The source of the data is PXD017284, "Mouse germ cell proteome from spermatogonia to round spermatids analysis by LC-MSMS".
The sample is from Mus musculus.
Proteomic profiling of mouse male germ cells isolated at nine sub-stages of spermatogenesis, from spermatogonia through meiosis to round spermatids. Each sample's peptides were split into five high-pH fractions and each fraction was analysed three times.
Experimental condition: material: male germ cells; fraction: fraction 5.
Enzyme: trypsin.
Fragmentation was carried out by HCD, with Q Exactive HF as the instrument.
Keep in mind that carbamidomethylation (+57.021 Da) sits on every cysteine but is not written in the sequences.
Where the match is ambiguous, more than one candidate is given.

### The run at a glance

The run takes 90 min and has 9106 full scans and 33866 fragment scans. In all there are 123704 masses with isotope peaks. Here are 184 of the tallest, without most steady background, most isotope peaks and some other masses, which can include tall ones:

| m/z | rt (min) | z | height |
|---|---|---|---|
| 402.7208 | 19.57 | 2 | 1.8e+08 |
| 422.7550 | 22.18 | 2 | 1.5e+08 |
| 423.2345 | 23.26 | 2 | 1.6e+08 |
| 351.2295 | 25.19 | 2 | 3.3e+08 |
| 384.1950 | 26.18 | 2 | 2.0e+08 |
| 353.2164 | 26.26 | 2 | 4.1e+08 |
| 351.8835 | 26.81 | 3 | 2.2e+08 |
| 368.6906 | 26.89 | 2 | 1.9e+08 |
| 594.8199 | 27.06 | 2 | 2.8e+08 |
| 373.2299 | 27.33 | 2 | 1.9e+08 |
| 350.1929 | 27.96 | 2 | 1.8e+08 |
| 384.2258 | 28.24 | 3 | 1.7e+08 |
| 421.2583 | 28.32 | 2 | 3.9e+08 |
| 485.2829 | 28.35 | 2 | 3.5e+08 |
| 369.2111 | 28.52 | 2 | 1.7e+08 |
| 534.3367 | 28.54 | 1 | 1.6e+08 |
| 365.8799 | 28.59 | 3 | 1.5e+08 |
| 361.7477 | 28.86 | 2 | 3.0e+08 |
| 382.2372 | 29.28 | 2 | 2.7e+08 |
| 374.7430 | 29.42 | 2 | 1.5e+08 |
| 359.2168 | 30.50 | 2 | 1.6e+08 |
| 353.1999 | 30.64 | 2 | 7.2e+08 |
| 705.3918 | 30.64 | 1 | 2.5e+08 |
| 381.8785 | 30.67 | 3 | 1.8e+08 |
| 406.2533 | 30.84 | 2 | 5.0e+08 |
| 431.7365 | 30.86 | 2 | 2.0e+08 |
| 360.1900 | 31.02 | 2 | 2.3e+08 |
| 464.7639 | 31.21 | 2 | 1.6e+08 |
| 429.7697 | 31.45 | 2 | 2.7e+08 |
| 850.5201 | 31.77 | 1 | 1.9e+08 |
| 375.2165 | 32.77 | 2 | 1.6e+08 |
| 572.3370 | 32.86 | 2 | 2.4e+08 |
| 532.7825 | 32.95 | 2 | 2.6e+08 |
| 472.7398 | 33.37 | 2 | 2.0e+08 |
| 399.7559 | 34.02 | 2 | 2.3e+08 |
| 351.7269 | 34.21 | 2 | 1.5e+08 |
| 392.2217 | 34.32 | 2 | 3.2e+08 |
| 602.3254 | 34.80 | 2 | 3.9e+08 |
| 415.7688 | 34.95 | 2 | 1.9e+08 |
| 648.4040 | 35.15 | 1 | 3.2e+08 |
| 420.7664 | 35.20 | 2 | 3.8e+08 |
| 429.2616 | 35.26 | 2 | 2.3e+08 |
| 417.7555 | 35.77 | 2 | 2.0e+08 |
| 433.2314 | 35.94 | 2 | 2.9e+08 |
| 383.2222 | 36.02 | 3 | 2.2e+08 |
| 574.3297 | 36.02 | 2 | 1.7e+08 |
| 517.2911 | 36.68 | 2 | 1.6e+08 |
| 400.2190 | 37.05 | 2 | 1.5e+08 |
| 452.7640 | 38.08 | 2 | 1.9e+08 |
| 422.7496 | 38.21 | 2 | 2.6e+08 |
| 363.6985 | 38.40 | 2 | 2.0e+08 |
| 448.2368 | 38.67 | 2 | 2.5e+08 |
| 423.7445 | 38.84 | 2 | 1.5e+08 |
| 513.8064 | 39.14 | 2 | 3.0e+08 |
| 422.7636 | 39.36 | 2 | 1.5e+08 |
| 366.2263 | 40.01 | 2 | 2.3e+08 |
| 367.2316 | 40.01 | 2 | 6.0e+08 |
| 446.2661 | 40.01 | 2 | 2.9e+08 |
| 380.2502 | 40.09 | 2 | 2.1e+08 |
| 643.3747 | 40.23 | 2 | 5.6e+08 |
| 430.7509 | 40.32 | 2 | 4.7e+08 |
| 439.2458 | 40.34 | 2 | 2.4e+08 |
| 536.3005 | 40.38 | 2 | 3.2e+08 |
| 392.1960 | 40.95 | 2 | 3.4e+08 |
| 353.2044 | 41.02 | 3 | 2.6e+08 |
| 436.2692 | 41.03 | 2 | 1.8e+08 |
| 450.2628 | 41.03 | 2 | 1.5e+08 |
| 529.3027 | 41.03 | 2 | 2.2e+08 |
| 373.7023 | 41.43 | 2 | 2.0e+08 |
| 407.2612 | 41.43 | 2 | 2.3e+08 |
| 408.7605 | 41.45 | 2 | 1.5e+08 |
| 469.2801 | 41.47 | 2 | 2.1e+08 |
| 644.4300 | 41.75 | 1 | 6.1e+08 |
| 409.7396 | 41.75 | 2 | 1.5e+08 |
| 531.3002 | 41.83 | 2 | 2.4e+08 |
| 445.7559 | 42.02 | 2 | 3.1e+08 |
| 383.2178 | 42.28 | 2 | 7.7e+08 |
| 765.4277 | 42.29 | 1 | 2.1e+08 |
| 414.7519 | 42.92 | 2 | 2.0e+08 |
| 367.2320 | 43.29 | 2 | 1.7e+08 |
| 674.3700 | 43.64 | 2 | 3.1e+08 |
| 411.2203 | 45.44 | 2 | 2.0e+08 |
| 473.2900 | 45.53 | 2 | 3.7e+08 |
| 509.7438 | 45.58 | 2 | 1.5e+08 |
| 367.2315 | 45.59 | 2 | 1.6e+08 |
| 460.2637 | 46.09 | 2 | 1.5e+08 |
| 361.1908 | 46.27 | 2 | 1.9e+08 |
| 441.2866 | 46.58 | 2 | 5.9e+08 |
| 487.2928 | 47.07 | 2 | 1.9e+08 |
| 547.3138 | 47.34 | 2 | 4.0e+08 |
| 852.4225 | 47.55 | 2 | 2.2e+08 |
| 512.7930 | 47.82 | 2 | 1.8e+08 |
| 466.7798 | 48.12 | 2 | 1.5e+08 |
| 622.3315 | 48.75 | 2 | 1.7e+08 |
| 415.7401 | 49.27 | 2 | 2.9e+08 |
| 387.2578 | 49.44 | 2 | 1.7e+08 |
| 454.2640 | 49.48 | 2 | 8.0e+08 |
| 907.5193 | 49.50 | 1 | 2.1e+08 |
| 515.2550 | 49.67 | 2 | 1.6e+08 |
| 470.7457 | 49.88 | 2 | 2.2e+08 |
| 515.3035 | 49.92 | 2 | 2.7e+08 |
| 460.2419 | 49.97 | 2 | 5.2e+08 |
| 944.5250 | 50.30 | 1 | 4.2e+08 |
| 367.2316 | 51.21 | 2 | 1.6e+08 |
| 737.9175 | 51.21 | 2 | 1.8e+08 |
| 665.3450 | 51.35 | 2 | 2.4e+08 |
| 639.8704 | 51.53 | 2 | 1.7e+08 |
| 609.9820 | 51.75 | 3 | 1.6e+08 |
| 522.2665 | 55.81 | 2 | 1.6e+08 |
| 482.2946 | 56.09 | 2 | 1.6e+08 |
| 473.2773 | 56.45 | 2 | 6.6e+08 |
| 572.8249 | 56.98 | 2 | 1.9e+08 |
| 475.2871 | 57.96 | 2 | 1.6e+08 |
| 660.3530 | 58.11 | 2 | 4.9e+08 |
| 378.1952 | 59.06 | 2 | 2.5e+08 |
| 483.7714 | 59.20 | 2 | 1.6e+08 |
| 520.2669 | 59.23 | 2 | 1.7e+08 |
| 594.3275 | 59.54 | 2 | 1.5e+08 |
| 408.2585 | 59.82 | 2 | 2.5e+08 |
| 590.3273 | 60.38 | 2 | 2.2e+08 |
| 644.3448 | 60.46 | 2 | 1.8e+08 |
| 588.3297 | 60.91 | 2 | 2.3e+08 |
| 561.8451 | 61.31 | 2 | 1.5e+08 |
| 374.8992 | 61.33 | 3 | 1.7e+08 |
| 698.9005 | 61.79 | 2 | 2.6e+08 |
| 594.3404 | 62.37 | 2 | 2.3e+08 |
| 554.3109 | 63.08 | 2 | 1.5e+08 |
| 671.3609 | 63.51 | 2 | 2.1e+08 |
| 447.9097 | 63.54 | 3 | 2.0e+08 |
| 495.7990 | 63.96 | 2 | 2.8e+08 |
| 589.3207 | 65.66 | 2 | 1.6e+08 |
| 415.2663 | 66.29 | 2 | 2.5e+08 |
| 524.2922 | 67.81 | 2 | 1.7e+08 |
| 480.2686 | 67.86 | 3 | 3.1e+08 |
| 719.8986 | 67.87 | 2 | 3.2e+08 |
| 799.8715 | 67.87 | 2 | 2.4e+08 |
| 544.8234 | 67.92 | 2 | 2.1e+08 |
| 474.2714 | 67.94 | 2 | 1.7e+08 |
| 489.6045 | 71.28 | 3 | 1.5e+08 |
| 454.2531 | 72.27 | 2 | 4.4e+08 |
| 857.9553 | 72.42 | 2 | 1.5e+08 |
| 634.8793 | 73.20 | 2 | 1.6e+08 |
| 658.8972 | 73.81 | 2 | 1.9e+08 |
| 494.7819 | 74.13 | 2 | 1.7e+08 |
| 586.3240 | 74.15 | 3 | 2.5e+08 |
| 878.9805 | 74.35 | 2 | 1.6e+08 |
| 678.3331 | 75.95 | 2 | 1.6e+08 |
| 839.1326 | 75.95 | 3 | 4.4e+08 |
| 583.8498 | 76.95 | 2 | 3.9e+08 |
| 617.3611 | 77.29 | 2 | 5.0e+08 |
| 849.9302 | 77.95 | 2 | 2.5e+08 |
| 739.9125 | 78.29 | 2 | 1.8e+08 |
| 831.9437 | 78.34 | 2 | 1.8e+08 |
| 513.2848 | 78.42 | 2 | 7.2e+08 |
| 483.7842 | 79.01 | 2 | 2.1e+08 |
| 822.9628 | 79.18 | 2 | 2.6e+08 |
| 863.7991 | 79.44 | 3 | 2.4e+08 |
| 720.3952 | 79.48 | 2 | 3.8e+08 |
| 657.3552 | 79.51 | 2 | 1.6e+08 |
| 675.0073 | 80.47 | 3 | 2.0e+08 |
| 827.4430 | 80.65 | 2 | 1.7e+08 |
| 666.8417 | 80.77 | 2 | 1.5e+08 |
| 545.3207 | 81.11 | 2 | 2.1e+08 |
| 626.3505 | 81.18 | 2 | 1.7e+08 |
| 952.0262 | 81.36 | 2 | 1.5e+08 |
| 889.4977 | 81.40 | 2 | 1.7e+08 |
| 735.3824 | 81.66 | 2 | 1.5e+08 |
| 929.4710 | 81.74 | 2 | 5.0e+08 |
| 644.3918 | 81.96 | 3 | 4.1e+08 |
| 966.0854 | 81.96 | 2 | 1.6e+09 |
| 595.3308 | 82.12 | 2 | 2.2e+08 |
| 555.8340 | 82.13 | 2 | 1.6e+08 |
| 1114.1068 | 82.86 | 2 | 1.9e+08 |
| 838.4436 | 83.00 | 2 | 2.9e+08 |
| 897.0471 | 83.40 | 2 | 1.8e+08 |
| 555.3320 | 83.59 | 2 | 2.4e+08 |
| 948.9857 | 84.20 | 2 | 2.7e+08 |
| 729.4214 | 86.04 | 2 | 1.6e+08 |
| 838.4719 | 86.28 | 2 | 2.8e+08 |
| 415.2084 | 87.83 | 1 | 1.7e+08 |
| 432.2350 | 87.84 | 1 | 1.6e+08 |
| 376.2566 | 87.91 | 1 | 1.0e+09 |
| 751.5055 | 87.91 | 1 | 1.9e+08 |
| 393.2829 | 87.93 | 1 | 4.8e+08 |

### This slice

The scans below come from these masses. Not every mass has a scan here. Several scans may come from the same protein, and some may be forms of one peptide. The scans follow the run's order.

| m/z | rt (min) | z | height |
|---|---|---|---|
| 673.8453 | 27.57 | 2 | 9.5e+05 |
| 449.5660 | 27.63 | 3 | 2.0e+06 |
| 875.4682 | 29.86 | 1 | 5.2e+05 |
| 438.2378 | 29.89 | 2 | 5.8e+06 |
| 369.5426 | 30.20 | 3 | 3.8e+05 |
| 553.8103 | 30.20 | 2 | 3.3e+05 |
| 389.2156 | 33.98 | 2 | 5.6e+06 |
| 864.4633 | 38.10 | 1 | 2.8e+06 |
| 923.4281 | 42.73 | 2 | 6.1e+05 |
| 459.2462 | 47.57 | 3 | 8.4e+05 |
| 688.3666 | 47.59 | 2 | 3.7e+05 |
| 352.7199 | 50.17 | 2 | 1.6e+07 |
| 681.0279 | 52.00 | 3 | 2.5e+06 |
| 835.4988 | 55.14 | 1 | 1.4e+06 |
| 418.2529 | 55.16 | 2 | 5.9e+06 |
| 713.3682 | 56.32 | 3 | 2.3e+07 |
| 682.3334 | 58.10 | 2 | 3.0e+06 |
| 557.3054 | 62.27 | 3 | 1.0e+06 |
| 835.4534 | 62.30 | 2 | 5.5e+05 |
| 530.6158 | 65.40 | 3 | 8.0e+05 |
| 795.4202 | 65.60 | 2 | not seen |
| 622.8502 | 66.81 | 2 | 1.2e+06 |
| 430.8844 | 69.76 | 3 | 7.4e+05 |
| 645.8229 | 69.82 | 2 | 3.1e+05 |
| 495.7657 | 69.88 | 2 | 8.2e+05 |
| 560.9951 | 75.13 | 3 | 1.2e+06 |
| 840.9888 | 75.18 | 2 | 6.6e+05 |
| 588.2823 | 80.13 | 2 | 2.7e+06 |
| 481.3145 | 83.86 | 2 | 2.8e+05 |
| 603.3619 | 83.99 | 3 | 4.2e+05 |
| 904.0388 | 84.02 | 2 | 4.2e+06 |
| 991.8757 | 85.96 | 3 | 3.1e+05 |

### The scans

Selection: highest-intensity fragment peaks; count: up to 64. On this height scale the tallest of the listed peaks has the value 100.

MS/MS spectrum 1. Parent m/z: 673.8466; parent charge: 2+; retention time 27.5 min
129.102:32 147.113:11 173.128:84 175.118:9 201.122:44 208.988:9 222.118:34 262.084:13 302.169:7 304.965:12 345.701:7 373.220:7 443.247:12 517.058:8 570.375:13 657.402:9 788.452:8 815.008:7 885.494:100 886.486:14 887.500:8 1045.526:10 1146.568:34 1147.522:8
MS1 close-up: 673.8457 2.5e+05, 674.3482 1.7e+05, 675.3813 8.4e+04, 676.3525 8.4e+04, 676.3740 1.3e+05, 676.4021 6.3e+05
Identified fragments:
175.118,y1 +R
570.375,y5
657.402,y6 +S
788.452,y7 +M
885.494,y8 +P
443.247,y8++
1045.526,y9 +C
1146.568,y10 +T
201.122,b2 +TV
302.169,b3 +T
173.128,a2
262.084,int TC
Candidate peptides: {"TVTCPMSGKPLR": "99%"}

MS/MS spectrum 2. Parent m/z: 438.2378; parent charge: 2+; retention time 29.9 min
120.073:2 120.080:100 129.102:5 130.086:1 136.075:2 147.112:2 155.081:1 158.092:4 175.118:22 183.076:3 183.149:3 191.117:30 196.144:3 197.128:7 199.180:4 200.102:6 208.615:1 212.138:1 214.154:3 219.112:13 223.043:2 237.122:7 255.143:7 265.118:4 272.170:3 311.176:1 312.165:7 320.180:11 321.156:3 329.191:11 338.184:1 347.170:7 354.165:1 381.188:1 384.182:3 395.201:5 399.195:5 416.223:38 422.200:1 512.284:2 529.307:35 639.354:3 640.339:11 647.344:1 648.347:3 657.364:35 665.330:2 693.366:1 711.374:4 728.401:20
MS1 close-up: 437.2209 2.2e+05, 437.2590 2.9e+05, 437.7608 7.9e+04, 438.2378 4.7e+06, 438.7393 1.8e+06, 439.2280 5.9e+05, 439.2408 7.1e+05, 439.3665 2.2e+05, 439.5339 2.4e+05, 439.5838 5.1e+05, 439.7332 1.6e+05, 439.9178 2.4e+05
Identified fragments:
175.118,y1 +R
272.170,y2 +P
329.191,y3 +G
416.223,y4 +S
208.615,y4++
529.307,y5 +L
657.364,y6 +Q
728.401,y7 +A
219.112,b2 +FA
347.170,b3 +Q
158.092,y1-NH3
255.143,y2-NH3
312.165,y3-NH3
399.195,y4-NH3
200.102,y4-NH3++
512.284,y5-NH3
639.354,y6-H2O
640.339,y6-NH3
320.180,y6-H2O++
711.374,y7-NH3
191.117,a2
155.081,int GP
120.080,imm F
Candidate peptides: {"FAQLSGPR": "99%"}

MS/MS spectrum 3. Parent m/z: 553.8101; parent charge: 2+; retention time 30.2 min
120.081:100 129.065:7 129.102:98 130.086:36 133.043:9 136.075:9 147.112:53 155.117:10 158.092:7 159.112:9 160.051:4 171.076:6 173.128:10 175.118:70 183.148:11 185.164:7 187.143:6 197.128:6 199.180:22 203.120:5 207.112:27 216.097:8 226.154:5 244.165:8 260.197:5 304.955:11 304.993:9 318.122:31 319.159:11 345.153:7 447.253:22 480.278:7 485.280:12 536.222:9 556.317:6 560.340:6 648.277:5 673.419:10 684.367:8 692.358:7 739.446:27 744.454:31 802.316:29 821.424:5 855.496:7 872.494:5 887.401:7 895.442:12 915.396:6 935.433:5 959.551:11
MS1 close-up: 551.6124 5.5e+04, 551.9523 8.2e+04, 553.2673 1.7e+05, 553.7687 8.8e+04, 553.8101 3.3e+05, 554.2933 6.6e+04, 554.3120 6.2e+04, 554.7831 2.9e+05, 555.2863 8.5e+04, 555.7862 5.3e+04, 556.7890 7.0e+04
Identified fragments:
147.112,y1 +K
319.159,y3 +GD
447.253,y4 +K
560.340,y5 +L
673.419,y6 +L
744.454,y7 +A
959.551,y9 +SQ
480.278,y9++
129.102,y1-H2O
130.086,y1-NH3
855.496,y8-NH3
345.153,b3-H2O
207.112,a2
120.081,imm F
Candidate peptides: {"FSQALLKGDK": "99%"}

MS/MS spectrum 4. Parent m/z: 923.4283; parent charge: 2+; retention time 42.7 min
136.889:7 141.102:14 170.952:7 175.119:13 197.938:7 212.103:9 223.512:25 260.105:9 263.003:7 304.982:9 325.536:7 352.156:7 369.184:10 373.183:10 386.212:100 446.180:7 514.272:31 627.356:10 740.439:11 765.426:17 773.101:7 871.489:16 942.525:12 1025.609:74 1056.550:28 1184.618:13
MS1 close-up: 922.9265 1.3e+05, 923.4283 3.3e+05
Identified fragments:
175.119,y1 +R
386.212,y3 +PN
514.272,y4 +Q
627.356,y5 +L
740.439,y6 +L
871.489,y7 +M
942.525,y8 +A
1056.550,y9 +N
1184.618,y10 +Q
369.184,y3-NH3
141.102,a2
212.103,int PN
Candidate peptides: {"APGGACM[Oxidation]QNAMLLQPNR via the M+1 peak": "85%", "AP[Oxidation]GGACMQNAMLLQPNR via the M+1 peak": "15%"}

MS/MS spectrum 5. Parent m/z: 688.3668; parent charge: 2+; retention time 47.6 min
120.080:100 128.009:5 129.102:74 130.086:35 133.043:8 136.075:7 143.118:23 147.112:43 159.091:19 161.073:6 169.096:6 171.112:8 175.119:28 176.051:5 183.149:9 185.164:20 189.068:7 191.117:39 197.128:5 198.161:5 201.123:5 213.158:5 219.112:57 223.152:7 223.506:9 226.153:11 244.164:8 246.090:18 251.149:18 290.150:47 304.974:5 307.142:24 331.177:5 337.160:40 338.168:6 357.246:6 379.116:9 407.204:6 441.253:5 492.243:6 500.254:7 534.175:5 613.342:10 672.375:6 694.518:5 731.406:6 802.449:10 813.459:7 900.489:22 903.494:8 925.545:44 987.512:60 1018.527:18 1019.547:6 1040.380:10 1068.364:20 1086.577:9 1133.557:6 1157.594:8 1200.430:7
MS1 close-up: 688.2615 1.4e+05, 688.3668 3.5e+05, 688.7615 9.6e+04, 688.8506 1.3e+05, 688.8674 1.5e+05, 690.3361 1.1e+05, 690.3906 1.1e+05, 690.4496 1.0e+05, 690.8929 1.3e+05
Identified fragments:
175.119,y1 +R
500.254,y4 +THS
613.342,y5 +I
813.459,y7 +SL
900.489,y8 +S
987.512,y9 +S
1086.577,y10 +V
219.112,b2 +AF
290.150,b3 +A
191.117,a2
120.080,imm F
Candidate peptides: {"AFAVSSSLITHSR": "99%"}

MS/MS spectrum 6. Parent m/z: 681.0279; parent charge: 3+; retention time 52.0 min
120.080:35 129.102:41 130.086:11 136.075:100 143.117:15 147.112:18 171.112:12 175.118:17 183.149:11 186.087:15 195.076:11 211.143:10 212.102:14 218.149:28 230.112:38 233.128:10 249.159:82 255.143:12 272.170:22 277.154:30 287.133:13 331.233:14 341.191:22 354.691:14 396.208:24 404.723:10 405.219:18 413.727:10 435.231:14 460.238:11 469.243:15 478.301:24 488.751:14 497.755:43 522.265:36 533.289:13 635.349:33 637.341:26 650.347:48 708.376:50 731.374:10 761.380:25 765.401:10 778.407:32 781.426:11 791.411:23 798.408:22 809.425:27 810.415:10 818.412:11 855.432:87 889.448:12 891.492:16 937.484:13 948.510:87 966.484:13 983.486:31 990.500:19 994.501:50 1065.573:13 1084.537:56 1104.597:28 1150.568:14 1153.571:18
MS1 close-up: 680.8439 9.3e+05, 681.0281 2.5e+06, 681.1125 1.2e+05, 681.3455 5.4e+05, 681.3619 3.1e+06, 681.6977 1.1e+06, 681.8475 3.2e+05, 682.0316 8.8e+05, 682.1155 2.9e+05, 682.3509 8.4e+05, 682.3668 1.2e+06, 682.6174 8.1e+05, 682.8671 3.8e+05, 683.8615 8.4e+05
Identified fragments:
147.112,y1 +K
218.149,y2 +A
331.233,y3 +L
478.301,y4 +F
650.347,y6 +GD
778.407,y7 +Q
891.492,y8 +L
948.510,y9 +G
1104.597,y11 +GV
341.191,b3 +PSR
255.143,b5++ +PA
637.341,b7 +AG
708.376,b8 +A
354.691,b8++
809.425,b9 +T
405.219,b9++
937.484,b10 +Q
469.243,b10++
994.501,b11 +G
497.755,b11++
129.102,y1-H2O
130.086,y1-NH3
761.380,y7-NH3
791.411,b9-H2O
396.208,b9-H2O++
460.238,b10-H2O++
488.751,b11-H2O++
781.426,a9
143.117,int GL-CO
171.112,int GL
186.087,int QG
212.102,int TQ-H2O
230.112,int TQ
287.133,int TQG
120.080,imm F
Candidate peptides: {"PSRPAAGATQGVGLQGDFLAK": "99%"}

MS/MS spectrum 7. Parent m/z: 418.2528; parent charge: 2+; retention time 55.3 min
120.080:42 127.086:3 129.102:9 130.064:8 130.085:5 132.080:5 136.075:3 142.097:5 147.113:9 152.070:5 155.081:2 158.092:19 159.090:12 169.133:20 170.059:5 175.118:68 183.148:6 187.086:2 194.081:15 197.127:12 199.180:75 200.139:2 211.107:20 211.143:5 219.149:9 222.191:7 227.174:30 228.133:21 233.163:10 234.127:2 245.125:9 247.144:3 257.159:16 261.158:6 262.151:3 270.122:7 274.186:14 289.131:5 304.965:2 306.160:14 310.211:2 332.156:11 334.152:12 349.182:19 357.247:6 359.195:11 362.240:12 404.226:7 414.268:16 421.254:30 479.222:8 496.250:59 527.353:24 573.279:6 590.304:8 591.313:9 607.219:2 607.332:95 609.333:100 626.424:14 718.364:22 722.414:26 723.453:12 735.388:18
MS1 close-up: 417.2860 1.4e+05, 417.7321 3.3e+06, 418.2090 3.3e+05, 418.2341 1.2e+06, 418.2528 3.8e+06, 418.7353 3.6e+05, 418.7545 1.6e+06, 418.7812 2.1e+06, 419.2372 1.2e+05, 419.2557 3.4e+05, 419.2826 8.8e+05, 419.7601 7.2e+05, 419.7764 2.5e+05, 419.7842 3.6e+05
Identified fragments:
175.118,y1 +R
262.151,y2 +S
349.182,y3 +S
496.250,y4 +F
609.333,y5 +I
722.414,y6 +L
227.174,b2 +IL
158.092,y1-NH3
245.125,y2-NH3
332.156,y3-NH3
479.222,y4-NH3
199.180,a2
233.163,int IF-CO
261.158,int IF
120.080,imm F
Candidate peptides: {"ILIFSSR": "99%"}

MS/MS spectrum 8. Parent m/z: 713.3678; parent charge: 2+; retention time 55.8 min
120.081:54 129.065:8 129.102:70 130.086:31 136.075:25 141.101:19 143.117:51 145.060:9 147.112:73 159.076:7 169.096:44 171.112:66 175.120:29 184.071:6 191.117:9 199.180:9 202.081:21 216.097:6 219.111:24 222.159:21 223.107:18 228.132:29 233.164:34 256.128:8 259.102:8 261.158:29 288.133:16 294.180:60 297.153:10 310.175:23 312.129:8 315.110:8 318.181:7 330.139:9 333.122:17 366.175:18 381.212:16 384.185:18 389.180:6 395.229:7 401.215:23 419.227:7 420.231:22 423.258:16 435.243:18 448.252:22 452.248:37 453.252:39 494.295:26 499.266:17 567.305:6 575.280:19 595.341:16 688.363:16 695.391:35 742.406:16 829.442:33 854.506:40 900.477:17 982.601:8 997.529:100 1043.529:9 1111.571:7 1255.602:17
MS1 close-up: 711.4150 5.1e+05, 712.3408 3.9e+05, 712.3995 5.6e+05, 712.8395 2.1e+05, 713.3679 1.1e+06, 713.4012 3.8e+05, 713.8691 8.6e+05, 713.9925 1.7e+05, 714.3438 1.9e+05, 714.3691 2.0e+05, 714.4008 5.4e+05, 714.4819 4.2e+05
Identified fragments:
147.112,y1 +K
310.175,y2 +Y
423.258,y3 +L
494.295,y4 +A
595.341,y5 +T
742.406,y6 +F
829.442,y7 +S
900.477,y8 +A
997.529,y9 +P
499.266,y9++
1111.571,y10 +N
171.112,b2 +VA
228.132,b3 +G
129.102,y1-H2O
130.086,y1-NH3
297.153,b4-H2O
143.117,a2
129.065,int AG
141.101,int PA-CO
145.060,int GS
159.076,int AS
169.096,int PA
184.071,int SN-H2O
202.081,int SN
216.097,int AGS
256.128,int PAS
259.102,int GSN
330.139,int AGSN
575.280,int PASFTA
120.081,imm F
136.075,imm Y
Candidate peptides: {"VAGSNPASFTALYK": "99%"}

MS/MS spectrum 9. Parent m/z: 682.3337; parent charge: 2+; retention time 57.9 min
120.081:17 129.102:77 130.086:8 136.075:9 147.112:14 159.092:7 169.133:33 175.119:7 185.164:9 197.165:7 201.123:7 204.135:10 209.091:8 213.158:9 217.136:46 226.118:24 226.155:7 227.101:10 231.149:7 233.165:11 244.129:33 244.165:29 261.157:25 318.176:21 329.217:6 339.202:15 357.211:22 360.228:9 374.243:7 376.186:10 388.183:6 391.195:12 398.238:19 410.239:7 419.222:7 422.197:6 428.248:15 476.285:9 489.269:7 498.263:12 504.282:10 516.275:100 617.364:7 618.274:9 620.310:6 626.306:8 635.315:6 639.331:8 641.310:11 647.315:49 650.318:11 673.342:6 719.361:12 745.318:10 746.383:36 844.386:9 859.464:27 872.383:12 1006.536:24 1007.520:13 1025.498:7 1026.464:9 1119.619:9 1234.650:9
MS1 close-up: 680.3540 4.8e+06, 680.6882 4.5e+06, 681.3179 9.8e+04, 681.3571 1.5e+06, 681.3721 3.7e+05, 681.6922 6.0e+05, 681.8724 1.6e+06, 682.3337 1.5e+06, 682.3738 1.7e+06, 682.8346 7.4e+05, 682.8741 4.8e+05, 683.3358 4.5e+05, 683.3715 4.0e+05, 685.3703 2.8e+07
Identified fragments: none
Candidate peptides: unknown
Seems to contain ions of: KDIFLVMPTGGGK, 2+, precursor 681.87. Ions: y1 147.112, y2 204.135, b2 244.129, y3 261.157, y4 318.176, b3 357.211, y5 419.222, b4 504.282, y6 516.275, b5 617.364, y7 647.315, y8 746.383, y10 1006.536, y11 1119.619, y12 1234.650

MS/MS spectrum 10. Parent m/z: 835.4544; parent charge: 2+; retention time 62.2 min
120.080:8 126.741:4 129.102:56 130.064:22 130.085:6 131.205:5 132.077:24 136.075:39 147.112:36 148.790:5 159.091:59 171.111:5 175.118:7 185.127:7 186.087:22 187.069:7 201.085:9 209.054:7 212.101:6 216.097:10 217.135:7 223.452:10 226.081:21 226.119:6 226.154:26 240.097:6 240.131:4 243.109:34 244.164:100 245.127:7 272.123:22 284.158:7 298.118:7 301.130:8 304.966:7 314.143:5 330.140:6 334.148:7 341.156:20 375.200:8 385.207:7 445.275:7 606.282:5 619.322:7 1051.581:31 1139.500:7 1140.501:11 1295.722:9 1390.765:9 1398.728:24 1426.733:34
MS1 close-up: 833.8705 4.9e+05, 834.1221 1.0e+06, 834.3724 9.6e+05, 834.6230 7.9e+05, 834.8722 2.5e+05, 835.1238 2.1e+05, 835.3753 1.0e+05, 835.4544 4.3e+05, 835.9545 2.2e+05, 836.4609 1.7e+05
Identified fragments:
147.112,y1 +K
244.164,y2 +P
375.200,y3 +M
619.322,y5 +PF
201.085,b2 +EA
272.123,b3 +A
385.207,b4 +I
1051.581,b10
1295.722,b12 +PF
1426.733,b13 +M
129.102,y1-H2O
130.085,y1-NH3
226.154,y2-H2O
120.080,imm F
Candidate peptides: {"EAAIVSRPLNPFMPK": "98%"}

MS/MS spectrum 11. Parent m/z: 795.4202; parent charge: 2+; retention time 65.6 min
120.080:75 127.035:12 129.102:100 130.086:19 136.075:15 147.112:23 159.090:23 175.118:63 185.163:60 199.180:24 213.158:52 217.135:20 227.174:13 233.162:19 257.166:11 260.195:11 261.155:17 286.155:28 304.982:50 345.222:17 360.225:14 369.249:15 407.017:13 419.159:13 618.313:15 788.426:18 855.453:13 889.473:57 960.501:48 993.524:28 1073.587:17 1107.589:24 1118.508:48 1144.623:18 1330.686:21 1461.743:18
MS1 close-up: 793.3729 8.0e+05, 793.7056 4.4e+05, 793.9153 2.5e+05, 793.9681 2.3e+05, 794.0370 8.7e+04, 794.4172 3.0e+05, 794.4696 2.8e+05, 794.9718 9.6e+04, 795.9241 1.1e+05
Identified fragments:
175.118,y1 +R
345.222,y3 +GI
618.313,y6 +GSE
788.426,y8 +GL
889.473,y9 +T
960.501,y10 +A
1073.587,y11 +L
1144.623,y12 +A
1330.686,y13 +W
1461.743,y14 +M
159.090,imm W
Candidate peptides: {"KMWALATGLGSEGIR": "99%"}

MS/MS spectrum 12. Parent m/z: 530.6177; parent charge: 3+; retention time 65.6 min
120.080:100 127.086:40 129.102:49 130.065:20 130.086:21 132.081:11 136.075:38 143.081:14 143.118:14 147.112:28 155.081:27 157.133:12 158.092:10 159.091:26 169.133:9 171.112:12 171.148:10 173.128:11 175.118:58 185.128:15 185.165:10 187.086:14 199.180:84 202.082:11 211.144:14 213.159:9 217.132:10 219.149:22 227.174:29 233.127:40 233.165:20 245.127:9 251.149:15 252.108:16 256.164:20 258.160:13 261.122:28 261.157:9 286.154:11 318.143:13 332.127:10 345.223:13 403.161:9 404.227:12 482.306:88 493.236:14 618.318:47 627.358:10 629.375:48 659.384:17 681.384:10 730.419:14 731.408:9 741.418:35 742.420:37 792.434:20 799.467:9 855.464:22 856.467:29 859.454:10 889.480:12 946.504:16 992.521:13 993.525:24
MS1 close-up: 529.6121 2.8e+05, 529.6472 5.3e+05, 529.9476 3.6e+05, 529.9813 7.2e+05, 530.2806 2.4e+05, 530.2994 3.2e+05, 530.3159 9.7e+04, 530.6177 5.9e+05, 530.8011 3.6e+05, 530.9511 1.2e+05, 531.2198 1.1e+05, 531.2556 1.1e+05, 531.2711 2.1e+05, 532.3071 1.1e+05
The same neutral mass as scan 11, in a different charge state and at about the same time. Shared peaks include that scan's y1, y3, y6 and y9.
Identified fragments:
175.118,y1 +R
345.223,y3 +GI
618.318,y6 +GSE
731.408,y7 +L
889.480,y9 +TG
859.454,b8
158.092,y1-NH3
159.091,imm W
Candidate peptides: {"KMWALATGLGSEGIR": "90%"}

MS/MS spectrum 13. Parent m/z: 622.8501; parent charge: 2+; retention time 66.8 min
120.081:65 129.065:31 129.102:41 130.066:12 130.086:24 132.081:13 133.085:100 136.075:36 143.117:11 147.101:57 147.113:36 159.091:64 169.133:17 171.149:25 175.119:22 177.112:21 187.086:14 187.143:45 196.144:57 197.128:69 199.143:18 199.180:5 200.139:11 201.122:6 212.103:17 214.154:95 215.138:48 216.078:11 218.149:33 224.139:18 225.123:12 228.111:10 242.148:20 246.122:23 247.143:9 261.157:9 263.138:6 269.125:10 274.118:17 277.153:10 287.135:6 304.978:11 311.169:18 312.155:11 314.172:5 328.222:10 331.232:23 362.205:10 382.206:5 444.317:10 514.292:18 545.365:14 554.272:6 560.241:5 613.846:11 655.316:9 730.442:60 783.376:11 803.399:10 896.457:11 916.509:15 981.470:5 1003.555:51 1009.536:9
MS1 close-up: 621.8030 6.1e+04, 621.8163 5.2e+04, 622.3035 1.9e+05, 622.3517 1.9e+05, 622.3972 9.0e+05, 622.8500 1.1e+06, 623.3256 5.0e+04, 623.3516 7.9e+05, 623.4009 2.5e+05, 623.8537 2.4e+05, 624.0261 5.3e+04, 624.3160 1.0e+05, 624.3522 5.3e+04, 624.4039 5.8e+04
Identified fragments:
147.113,y1 +K
218.149,y2 +A
331.232,y3 +L
444.317,y4 +L
545.365,y5 +T
730.442,y7 +GQ
916.509,y8 +W
1003.555,y9 +S
242.148,b2 +QI
129.102,y1-H2O
130.086,y1-NH3
200.139,y2-H2O
201.122,y2-NH3
224.139,b2-H2O
225.123,b2-NH3
311.169,b3-H2O
312.155,b3-NH3
554.272,b5-H2O
783.376,b7-H2O
896.457,b8-H2O
1009.536,b9-H2O
214.154,a2
613.846,parent-H2O++
269.125,int GQT-H2O
287.135,int GQT
328.222,int TLL
159.091,imm W
Candidate peptides: {"QISWGQTLLAK": "99%"}

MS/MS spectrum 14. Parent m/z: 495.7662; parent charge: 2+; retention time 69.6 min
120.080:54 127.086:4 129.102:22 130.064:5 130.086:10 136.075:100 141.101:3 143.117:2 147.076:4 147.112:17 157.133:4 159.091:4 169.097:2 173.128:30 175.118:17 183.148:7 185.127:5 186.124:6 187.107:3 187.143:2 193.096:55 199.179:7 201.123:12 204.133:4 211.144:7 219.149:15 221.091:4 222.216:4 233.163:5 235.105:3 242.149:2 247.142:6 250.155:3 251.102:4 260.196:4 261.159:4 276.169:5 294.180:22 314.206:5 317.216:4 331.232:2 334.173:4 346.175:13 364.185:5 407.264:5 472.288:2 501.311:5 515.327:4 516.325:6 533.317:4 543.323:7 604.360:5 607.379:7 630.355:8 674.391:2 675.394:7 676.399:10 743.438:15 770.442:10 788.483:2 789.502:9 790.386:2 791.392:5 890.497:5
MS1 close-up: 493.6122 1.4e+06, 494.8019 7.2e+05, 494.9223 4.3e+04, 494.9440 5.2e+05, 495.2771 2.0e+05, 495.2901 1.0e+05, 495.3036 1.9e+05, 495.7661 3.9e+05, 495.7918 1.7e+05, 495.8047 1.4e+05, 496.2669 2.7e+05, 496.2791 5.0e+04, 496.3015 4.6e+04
Identified fragments:
147.112,y1 +K
294.180,y2 +F
407.264,y3 +I
607.379,y5 +SL
770.442,y6 +Y
221.091,b2 +GY
129.102,y1-H2O
130.086,y1-NH3
276.169,y2-H2O
193.096,a2
173.128,int SL-CO
201.123,int SL
233.163,int IF-CO
251.102,int YS
261.159,int IF
314.206,int SLI
346.175,int YSL-H2O
364.185,int YSL
120.080,imm F
136.075,imm Y
Candidate peptides: {"GYYSLIFK": "98%"}

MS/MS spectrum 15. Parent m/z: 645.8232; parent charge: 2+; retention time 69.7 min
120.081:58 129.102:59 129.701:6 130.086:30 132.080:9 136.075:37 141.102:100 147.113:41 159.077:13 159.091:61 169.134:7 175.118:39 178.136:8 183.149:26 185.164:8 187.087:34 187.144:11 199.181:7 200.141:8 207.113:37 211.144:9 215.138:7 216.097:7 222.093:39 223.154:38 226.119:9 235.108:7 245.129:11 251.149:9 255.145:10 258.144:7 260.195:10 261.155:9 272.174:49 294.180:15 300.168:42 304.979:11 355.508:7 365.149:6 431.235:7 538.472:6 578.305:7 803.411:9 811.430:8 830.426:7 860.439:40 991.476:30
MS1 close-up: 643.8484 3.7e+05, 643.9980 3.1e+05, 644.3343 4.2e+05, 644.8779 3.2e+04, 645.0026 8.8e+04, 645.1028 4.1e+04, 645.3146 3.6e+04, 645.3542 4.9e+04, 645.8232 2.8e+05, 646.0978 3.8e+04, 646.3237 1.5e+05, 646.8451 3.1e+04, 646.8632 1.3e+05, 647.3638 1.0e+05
Identified fragments:
147.113,y1 +K
294.180,y2 +F
431.235,y3 +H
578.305,y4 +F
803.411,y6 +PQ
860.439,y7 +G
991.476,y8 +M
300.168,b2 +LW
129.102,y1-H2O
130.086,y1-NH3
272.174,a2
120.081,imm F
159.091,imm W
Candidate peptides: {"LWMGPQFHFK": "99%"}

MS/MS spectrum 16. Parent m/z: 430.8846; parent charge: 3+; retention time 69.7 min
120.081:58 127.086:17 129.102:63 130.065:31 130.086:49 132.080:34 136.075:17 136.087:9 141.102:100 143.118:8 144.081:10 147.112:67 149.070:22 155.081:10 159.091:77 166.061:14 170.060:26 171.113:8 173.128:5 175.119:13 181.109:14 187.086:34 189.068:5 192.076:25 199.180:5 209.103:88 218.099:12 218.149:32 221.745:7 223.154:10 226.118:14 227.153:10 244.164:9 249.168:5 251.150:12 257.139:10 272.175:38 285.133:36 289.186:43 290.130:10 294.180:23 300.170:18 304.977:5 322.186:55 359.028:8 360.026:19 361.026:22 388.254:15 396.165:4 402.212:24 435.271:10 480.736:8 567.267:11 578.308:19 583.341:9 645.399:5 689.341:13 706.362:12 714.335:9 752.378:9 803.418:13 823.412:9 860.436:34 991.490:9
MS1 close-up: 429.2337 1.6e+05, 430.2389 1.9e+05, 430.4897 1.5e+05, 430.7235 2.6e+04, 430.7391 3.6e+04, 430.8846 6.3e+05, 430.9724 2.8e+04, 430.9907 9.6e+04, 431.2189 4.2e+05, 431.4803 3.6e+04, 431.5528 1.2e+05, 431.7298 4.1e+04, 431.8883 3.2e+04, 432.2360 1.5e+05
Same neutral mass as scan 15, at another charge and at about the same time. Shared peaks include that scan's b2, y1, y2, y4, y6, y7 and y8.
Identified fragments:
147.112,y1 +K
294.180,y2 +F
578.308,y4 +FH
706.362,y5 +Q
803.418,y6 +P
402.212,y6++
860.436,y7 +G
991.490,y8 +M
300.170,b2 +LW
129.102,y1-H2O
130.086,y1-NH3
689.341,y5-NH3
567.267,b5-H2O
272.175,a2
120.081,imm F
159.091,imm W
Candidate peptides: {"LWMGPQFHFK": "98%"}
Further peaks fit a co-eluting peptide: AHLLADMAHISGLVAAK, 4+, precursor 430.24. Ions: b2 209.103, y2 218.149, y3 289.186, b3 322.186, y4 388.254, b4 435.271, b7 752.378, b8 823.412

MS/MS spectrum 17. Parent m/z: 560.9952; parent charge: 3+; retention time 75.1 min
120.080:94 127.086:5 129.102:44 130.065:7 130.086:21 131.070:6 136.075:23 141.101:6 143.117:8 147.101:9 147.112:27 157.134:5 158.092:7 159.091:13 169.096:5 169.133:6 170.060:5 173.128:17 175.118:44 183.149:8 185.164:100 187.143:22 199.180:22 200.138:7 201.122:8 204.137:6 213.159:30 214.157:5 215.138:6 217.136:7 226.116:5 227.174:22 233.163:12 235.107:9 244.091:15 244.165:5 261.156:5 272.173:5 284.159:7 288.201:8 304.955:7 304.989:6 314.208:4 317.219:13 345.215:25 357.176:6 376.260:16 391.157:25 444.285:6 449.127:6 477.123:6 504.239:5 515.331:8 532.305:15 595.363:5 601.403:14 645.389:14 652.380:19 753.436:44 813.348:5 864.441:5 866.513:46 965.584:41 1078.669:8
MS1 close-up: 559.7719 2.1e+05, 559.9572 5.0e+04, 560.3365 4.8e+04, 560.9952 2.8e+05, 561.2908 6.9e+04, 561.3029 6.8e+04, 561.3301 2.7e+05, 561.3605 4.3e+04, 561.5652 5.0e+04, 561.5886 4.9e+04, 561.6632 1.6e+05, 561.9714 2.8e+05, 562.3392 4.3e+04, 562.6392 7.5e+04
Identified fragments:
175.118,y1 +R
288.201,y2 +L
515.331,y4 +QV
652.380,y5 +H
753.436,y6 +T
866.513,y7 +I
965.584,y8 +V
1078.669,y9 +L
213.159,b2 +VI
158.092,y1-NH3
185.164,a2
187.143,int IT-CO
215.138,int IT
233.163,int IF-CO
244.091,int DQ
261.156,int IF
314.208,int VIT
357.176,int DQL
391.157,int FDQ
504.239,int IFDQ
120.080,imm F
Candidate peptides: {"VIFDQLVITHQVLR": "99%"}

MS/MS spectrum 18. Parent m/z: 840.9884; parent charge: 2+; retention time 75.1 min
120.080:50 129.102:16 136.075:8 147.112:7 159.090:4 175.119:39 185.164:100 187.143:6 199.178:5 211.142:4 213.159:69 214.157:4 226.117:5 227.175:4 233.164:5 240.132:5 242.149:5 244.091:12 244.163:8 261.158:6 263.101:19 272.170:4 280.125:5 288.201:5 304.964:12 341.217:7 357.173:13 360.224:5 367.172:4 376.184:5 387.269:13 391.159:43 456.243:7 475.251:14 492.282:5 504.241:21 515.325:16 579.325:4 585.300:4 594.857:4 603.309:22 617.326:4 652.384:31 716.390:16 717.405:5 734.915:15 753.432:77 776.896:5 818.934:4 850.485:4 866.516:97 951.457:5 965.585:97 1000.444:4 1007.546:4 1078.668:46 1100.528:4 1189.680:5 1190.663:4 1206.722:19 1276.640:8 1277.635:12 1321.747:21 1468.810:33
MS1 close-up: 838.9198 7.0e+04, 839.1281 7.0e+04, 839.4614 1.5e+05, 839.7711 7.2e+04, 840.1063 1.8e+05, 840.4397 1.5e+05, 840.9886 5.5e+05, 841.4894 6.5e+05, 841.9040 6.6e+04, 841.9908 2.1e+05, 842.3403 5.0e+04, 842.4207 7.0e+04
The same neutral mass as scan 17, in a different charge state and at about the same time. Shared peaks include scan 17's y1, y2, y4, y5, y6, y7, y8 and y9.
Identified fragments:
175.119,y1 +R
288.201,y2 +L
387.269,y3 +V
515.325,y4 +Q
652.384,y5 +H
753.432,y6 +T
866.516,y7 +I
965.585,y8 +V
1078.668,y9 +L
1206.722,y10 +Q
1321.747,y11 +D
1468.810,y12 +F
734.915,y12++
213.159,b2 +VI
360.224,b3 +F
475.251,b4 +D
603.309,b5 +Q
716.390,b6 +L
1189.680,y10-NH3
594.857,y10-H2O++
585.300,b5-H2O
185.164,a2
233.164,int IF-CO
242.149,int QL
244.091,int DQ
261.158,int IF
263.101,int FD
341.217,int QLV
357.173,int DQL
367.172,int THQ
376.184,int IFD
391.159,int FDQ
456.243,int DQLV
504.241,int IFDQ
120.080,imm F
Candidate peptides: {"VIFDQLVITHQVLR": "99%"}

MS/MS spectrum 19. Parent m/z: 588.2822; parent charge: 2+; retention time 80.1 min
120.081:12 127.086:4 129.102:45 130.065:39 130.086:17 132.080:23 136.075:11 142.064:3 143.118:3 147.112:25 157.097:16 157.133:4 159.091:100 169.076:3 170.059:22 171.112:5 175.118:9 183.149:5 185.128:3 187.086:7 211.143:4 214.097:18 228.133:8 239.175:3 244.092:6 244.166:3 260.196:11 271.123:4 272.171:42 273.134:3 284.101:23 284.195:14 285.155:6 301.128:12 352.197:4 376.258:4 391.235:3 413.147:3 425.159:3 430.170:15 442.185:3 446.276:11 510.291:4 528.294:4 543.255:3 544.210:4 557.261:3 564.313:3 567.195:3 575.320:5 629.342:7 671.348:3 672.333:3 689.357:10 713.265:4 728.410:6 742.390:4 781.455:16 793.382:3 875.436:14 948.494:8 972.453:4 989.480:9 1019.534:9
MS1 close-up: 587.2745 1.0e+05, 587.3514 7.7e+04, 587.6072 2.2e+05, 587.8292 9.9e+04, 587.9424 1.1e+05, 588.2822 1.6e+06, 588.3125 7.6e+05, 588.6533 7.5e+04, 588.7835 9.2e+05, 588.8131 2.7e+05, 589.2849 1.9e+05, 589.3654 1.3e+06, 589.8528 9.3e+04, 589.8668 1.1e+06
Identified fragments:
147.112,y1 +K
260.196,y2 +L
446.276,y3 +W
575.320,y4 +E
689.357,y5 +N
875.436,y6 +W
989.480,y7 +N
301.128,b2 +WN
129.102,y1-H2O
130.086,y1-NH3
671.348,y5-H2O
672.333,y5-NH3
972.453,y7-NH3
284.101,b2-NH3
713.265,b5-NH3
273.134,a2
430.170,int WNE
543.255,int NEWL
544.210,int NWNE
159.091,imm W
Candidate peptides: {"WNWNEWLK": "99%"}

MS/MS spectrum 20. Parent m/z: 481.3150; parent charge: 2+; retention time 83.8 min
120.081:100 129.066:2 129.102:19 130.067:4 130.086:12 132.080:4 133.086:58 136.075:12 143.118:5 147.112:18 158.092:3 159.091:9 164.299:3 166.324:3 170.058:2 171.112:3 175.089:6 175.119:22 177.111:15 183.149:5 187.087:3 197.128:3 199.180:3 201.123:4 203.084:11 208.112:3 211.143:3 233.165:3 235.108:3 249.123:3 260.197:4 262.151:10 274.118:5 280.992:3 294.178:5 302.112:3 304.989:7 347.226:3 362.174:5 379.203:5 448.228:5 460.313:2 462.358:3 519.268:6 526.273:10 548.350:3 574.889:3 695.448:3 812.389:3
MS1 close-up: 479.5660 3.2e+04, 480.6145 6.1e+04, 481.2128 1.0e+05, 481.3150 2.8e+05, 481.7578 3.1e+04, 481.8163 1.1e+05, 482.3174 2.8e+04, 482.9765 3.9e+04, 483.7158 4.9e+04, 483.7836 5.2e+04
Identified fragments: none
Candidate peptides: unassigned

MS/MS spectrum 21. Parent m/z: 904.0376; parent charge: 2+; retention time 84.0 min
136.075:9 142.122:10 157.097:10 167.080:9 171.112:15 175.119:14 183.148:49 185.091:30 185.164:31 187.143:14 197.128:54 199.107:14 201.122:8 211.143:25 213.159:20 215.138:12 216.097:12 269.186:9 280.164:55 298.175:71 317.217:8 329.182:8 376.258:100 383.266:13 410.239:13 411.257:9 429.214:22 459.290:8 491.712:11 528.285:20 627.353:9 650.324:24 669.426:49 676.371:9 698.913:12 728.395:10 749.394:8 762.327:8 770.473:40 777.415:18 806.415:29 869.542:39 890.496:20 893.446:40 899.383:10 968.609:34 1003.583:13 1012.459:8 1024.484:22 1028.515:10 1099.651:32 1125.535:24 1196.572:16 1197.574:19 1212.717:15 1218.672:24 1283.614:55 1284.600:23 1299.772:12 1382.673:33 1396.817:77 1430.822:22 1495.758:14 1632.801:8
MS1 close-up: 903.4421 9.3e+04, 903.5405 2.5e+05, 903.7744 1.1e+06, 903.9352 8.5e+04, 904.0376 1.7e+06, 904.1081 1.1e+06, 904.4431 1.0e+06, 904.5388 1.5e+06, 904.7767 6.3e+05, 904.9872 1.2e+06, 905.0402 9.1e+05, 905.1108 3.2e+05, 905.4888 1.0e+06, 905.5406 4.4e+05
Identified fragments:
459.290,y4
669.426,y6 +PL
770.473,y7 +T
869.542,y8 +V
968.609,y9 +V
1099.651,y10 +M
1299.772,y12 +SL
1396.817,y13 +P
698.913,y13++
201.122,b2 +LS
298.175,b3 +P
411.257,b4 +L
280.164,b3-H2O
383.266,a4
410.239,int PLAQ
429.214,int PSLM
528.285,int PSLMV
627.353,int PSLMVV
Candidate peptides: {"LSPLPSLMVVTPLAQIK": "99%"}

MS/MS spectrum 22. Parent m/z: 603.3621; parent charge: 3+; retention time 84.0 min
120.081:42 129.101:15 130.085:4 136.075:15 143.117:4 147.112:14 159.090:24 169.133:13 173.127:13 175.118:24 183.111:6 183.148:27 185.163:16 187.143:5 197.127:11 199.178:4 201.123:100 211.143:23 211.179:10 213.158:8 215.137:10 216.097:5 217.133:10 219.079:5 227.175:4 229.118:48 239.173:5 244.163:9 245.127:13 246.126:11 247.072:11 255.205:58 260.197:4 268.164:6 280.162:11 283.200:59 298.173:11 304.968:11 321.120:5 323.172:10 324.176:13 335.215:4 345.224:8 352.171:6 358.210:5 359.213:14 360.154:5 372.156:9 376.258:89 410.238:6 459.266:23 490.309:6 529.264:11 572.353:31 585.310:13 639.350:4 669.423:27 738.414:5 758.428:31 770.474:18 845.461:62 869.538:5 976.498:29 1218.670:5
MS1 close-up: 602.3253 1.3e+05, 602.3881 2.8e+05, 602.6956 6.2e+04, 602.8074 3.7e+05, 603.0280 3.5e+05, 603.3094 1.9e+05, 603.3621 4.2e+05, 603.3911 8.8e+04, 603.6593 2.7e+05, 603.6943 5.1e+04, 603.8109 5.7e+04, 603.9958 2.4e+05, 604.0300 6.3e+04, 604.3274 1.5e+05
Identified fragments:
147.112,y1 +K
260.197,y2 +I
669.423,y6
335.215,y6++
770.474,y7 +T
869.538,y8 +V
201.123,b2 +LS
298.173,b3 +P
129.101,y1-H2O
130.085,y1-NH3
183.111,b2-H2O
280.162,b3-H2O
173.127,a2
410.238,int PLAQ
639.350,int PLPSLM
Candidate peptides: {"LSPLPSLMVVTPLAQIK via the M+1 peak": "90%"}

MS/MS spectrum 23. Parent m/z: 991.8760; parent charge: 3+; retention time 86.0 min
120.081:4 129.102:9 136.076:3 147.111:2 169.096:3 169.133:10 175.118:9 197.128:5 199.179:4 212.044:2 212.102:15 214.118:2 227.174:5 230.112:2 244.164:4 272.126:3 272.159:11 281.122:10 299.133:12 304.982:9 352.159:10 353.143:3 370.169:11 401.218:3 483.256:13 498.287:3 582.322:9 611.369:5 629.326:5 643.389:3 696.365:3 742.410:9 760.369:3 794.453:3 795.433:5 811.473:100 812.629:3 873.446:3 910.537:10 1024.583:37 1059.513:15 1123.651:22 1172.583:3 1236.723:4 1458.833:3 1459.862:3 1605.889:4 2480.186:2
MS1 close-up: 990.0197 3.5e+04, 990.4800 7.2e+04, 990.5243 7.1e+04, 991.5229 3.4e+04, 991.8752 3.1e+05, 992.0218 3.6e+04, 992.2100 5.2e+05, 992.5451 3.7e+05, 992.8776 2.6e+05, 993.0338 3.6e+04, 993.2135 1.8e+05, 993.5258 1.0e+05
Identified fragments:
175.118,y1 +R
643.389,y6
811.473,y8 +PA
910.537,y9 +V
1024.583,y10 +N
1123.651,y11 +V
1236.723,y12 +L
1605.889,y16
227.174,b2 +LI
611.369,b6
742.410,b7 +M
873.446,b8 +M
1059.513,b10 +EG
1172.583,b11 +L
794.453,y8-NH3
199.179,a2
169.096,int PA
169.133,int PV-CO
197.128,int PV
212.102,int PN
214.118,int VN
272.159,int SAL
281.122,int PNS-H2O
299.133,int PNS
370.169,int PNSA
483.256,int PNSAL
582.322,int PNSALV
Candidate peptides: {"LILAEAMMEGLPVPNSALVNVPAAQAVVR": "99%"}

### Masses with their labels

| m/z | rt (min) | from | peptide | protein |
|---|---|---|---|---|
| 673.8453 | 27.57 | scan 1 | TVTCPMSGKPLR | Nosip |
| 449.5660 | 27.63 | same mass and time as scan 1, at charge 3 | TVTCPMSGKPLR | Nosip |
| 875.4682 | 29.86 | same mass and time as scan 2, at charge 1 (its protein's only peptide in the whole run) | FAQLSGPR | Pasd1 (rests on one peptide) |
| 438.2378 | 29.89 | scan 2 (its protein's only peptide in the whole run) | FAQLSGPR | Pasd1 (rests on one peptide) |
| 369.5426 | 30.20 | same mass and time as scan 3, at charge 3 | FSQALLKGDK | Pik3c3 |
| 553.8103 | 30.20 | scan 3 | FSQALLKGDK | Pik3c3 |
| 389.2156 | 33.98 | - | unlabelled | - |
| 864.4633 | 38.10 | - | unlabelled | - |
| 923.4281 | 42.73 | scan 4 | APGGACM[Oxidation]QNAMLLQPNR via the M+1 peak (site uncertain) | Adprh |
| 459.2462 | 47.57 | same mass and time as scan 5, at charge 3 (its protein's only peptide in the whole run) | AFAVSSSLITHSR | Mynn (rests on one peptide) |
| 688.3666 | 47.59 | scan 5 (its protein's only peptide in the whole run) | AFAVSSSLITHSR | Mynn (rests on one peptide) |
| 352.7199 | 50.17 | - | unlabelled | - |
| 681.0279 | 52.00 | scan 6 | PSRPAAGATQGVGLQGDFLAK | Plekhg4 |
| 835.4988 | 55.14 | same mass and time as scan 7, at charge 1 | ILIFSSR | Brix1 |
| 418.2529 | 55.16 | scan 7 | ILIFSSR | Brix1 |
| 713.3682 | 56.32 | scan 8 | VAGSNPASFTALYK | Magea13 |
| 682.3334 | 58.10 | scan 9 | unlabelled | - |
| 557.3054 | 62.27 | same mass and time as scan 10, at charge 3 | EAAIVSRPLNPFMPK | Nosip |
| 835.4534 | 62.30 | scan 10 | EAAIVSRPLNPFMPK | Nosip |
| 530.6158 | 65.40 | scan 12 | KMWALATGLGSEGIR | Plekhg4 |
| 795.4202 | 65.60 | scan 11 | KMWALATGLGSEGIR | Plekhg4 |
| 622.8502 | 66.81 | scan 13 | QISWGQTLLAK | Cdk5rap2 |
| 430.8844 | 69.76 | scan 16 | LWMGPQFHFK | Bcas3 |
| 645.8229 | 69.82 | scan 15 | LWMGPQFHFK | Bcas3 |
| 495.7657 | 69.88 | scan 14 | GYYSLIFK | Magea13 |
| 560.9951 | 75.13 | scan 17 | VIFDQLVITHQVLR | Cdk5rap2 |
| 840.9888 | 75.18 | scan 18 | VIFDQLVITHQVLR | Cdk5rap2 |
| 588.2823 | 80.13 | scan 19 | WNWNEWLK | Pik3c3 |
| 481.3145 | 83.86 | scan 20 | unlabelled | - |
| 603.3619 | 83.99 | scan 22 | LSPLPSLMVVTPLAQIK via the M+1 peak | Bcas3 |
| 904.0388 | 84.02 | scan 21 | LSPLPSLMVVTPLAQIK | Bcas3 |
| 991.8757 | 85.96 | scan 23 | LILAEAMMEGLPVPNSALVNVPAAQAVVR | Cdk5rap2 |

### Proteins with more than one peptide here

- Scans 1 and 10: 2 peptides of Nitric oxide synthase-interacting protein (Nosip, Q9D6T0). These scans cover residues 118-132 and 182-193 of its 301 residues.
- Scans 3 and 19: 2 peptides of Phosphatidylinositol 3-kinase catalytic subunit type 3 (Pik3c3, Q6PF93). These scans cover residues 85-92 and 524-533 of its 887 residues.
- Scans 6, 11 and 12: 2 peptides of Pleckstrin homology domain containing, family G (with RhoGef domain) member 4 (Plekhg4, A0A1L1SU27). These scans cover residues 85-105 and 636-650 of its 1217 residues.
- Scans 8 and 14: 2 peptides of MAGE family member A13 (Magea13, Q99PA7). These scans cover residues 120-127 and 268-281 of its 320 residues.
- Scans 13, 17, 18 and 23: 3 peptides of CDK5 regulatory subunit-associated protein 2 (Cdk5rap2, Q8K389). These scans cover residues 991-1019, 1669-1679 and 1784-1797 of its 1822 residues.
- Scans 15, 16, 21 and 22: 2 peptides of BCAS3 microtubule associated cell migration factor (Bcas3, Q8CCN5). These scans cover residues 517-533 and 738-747 of its 928 residues.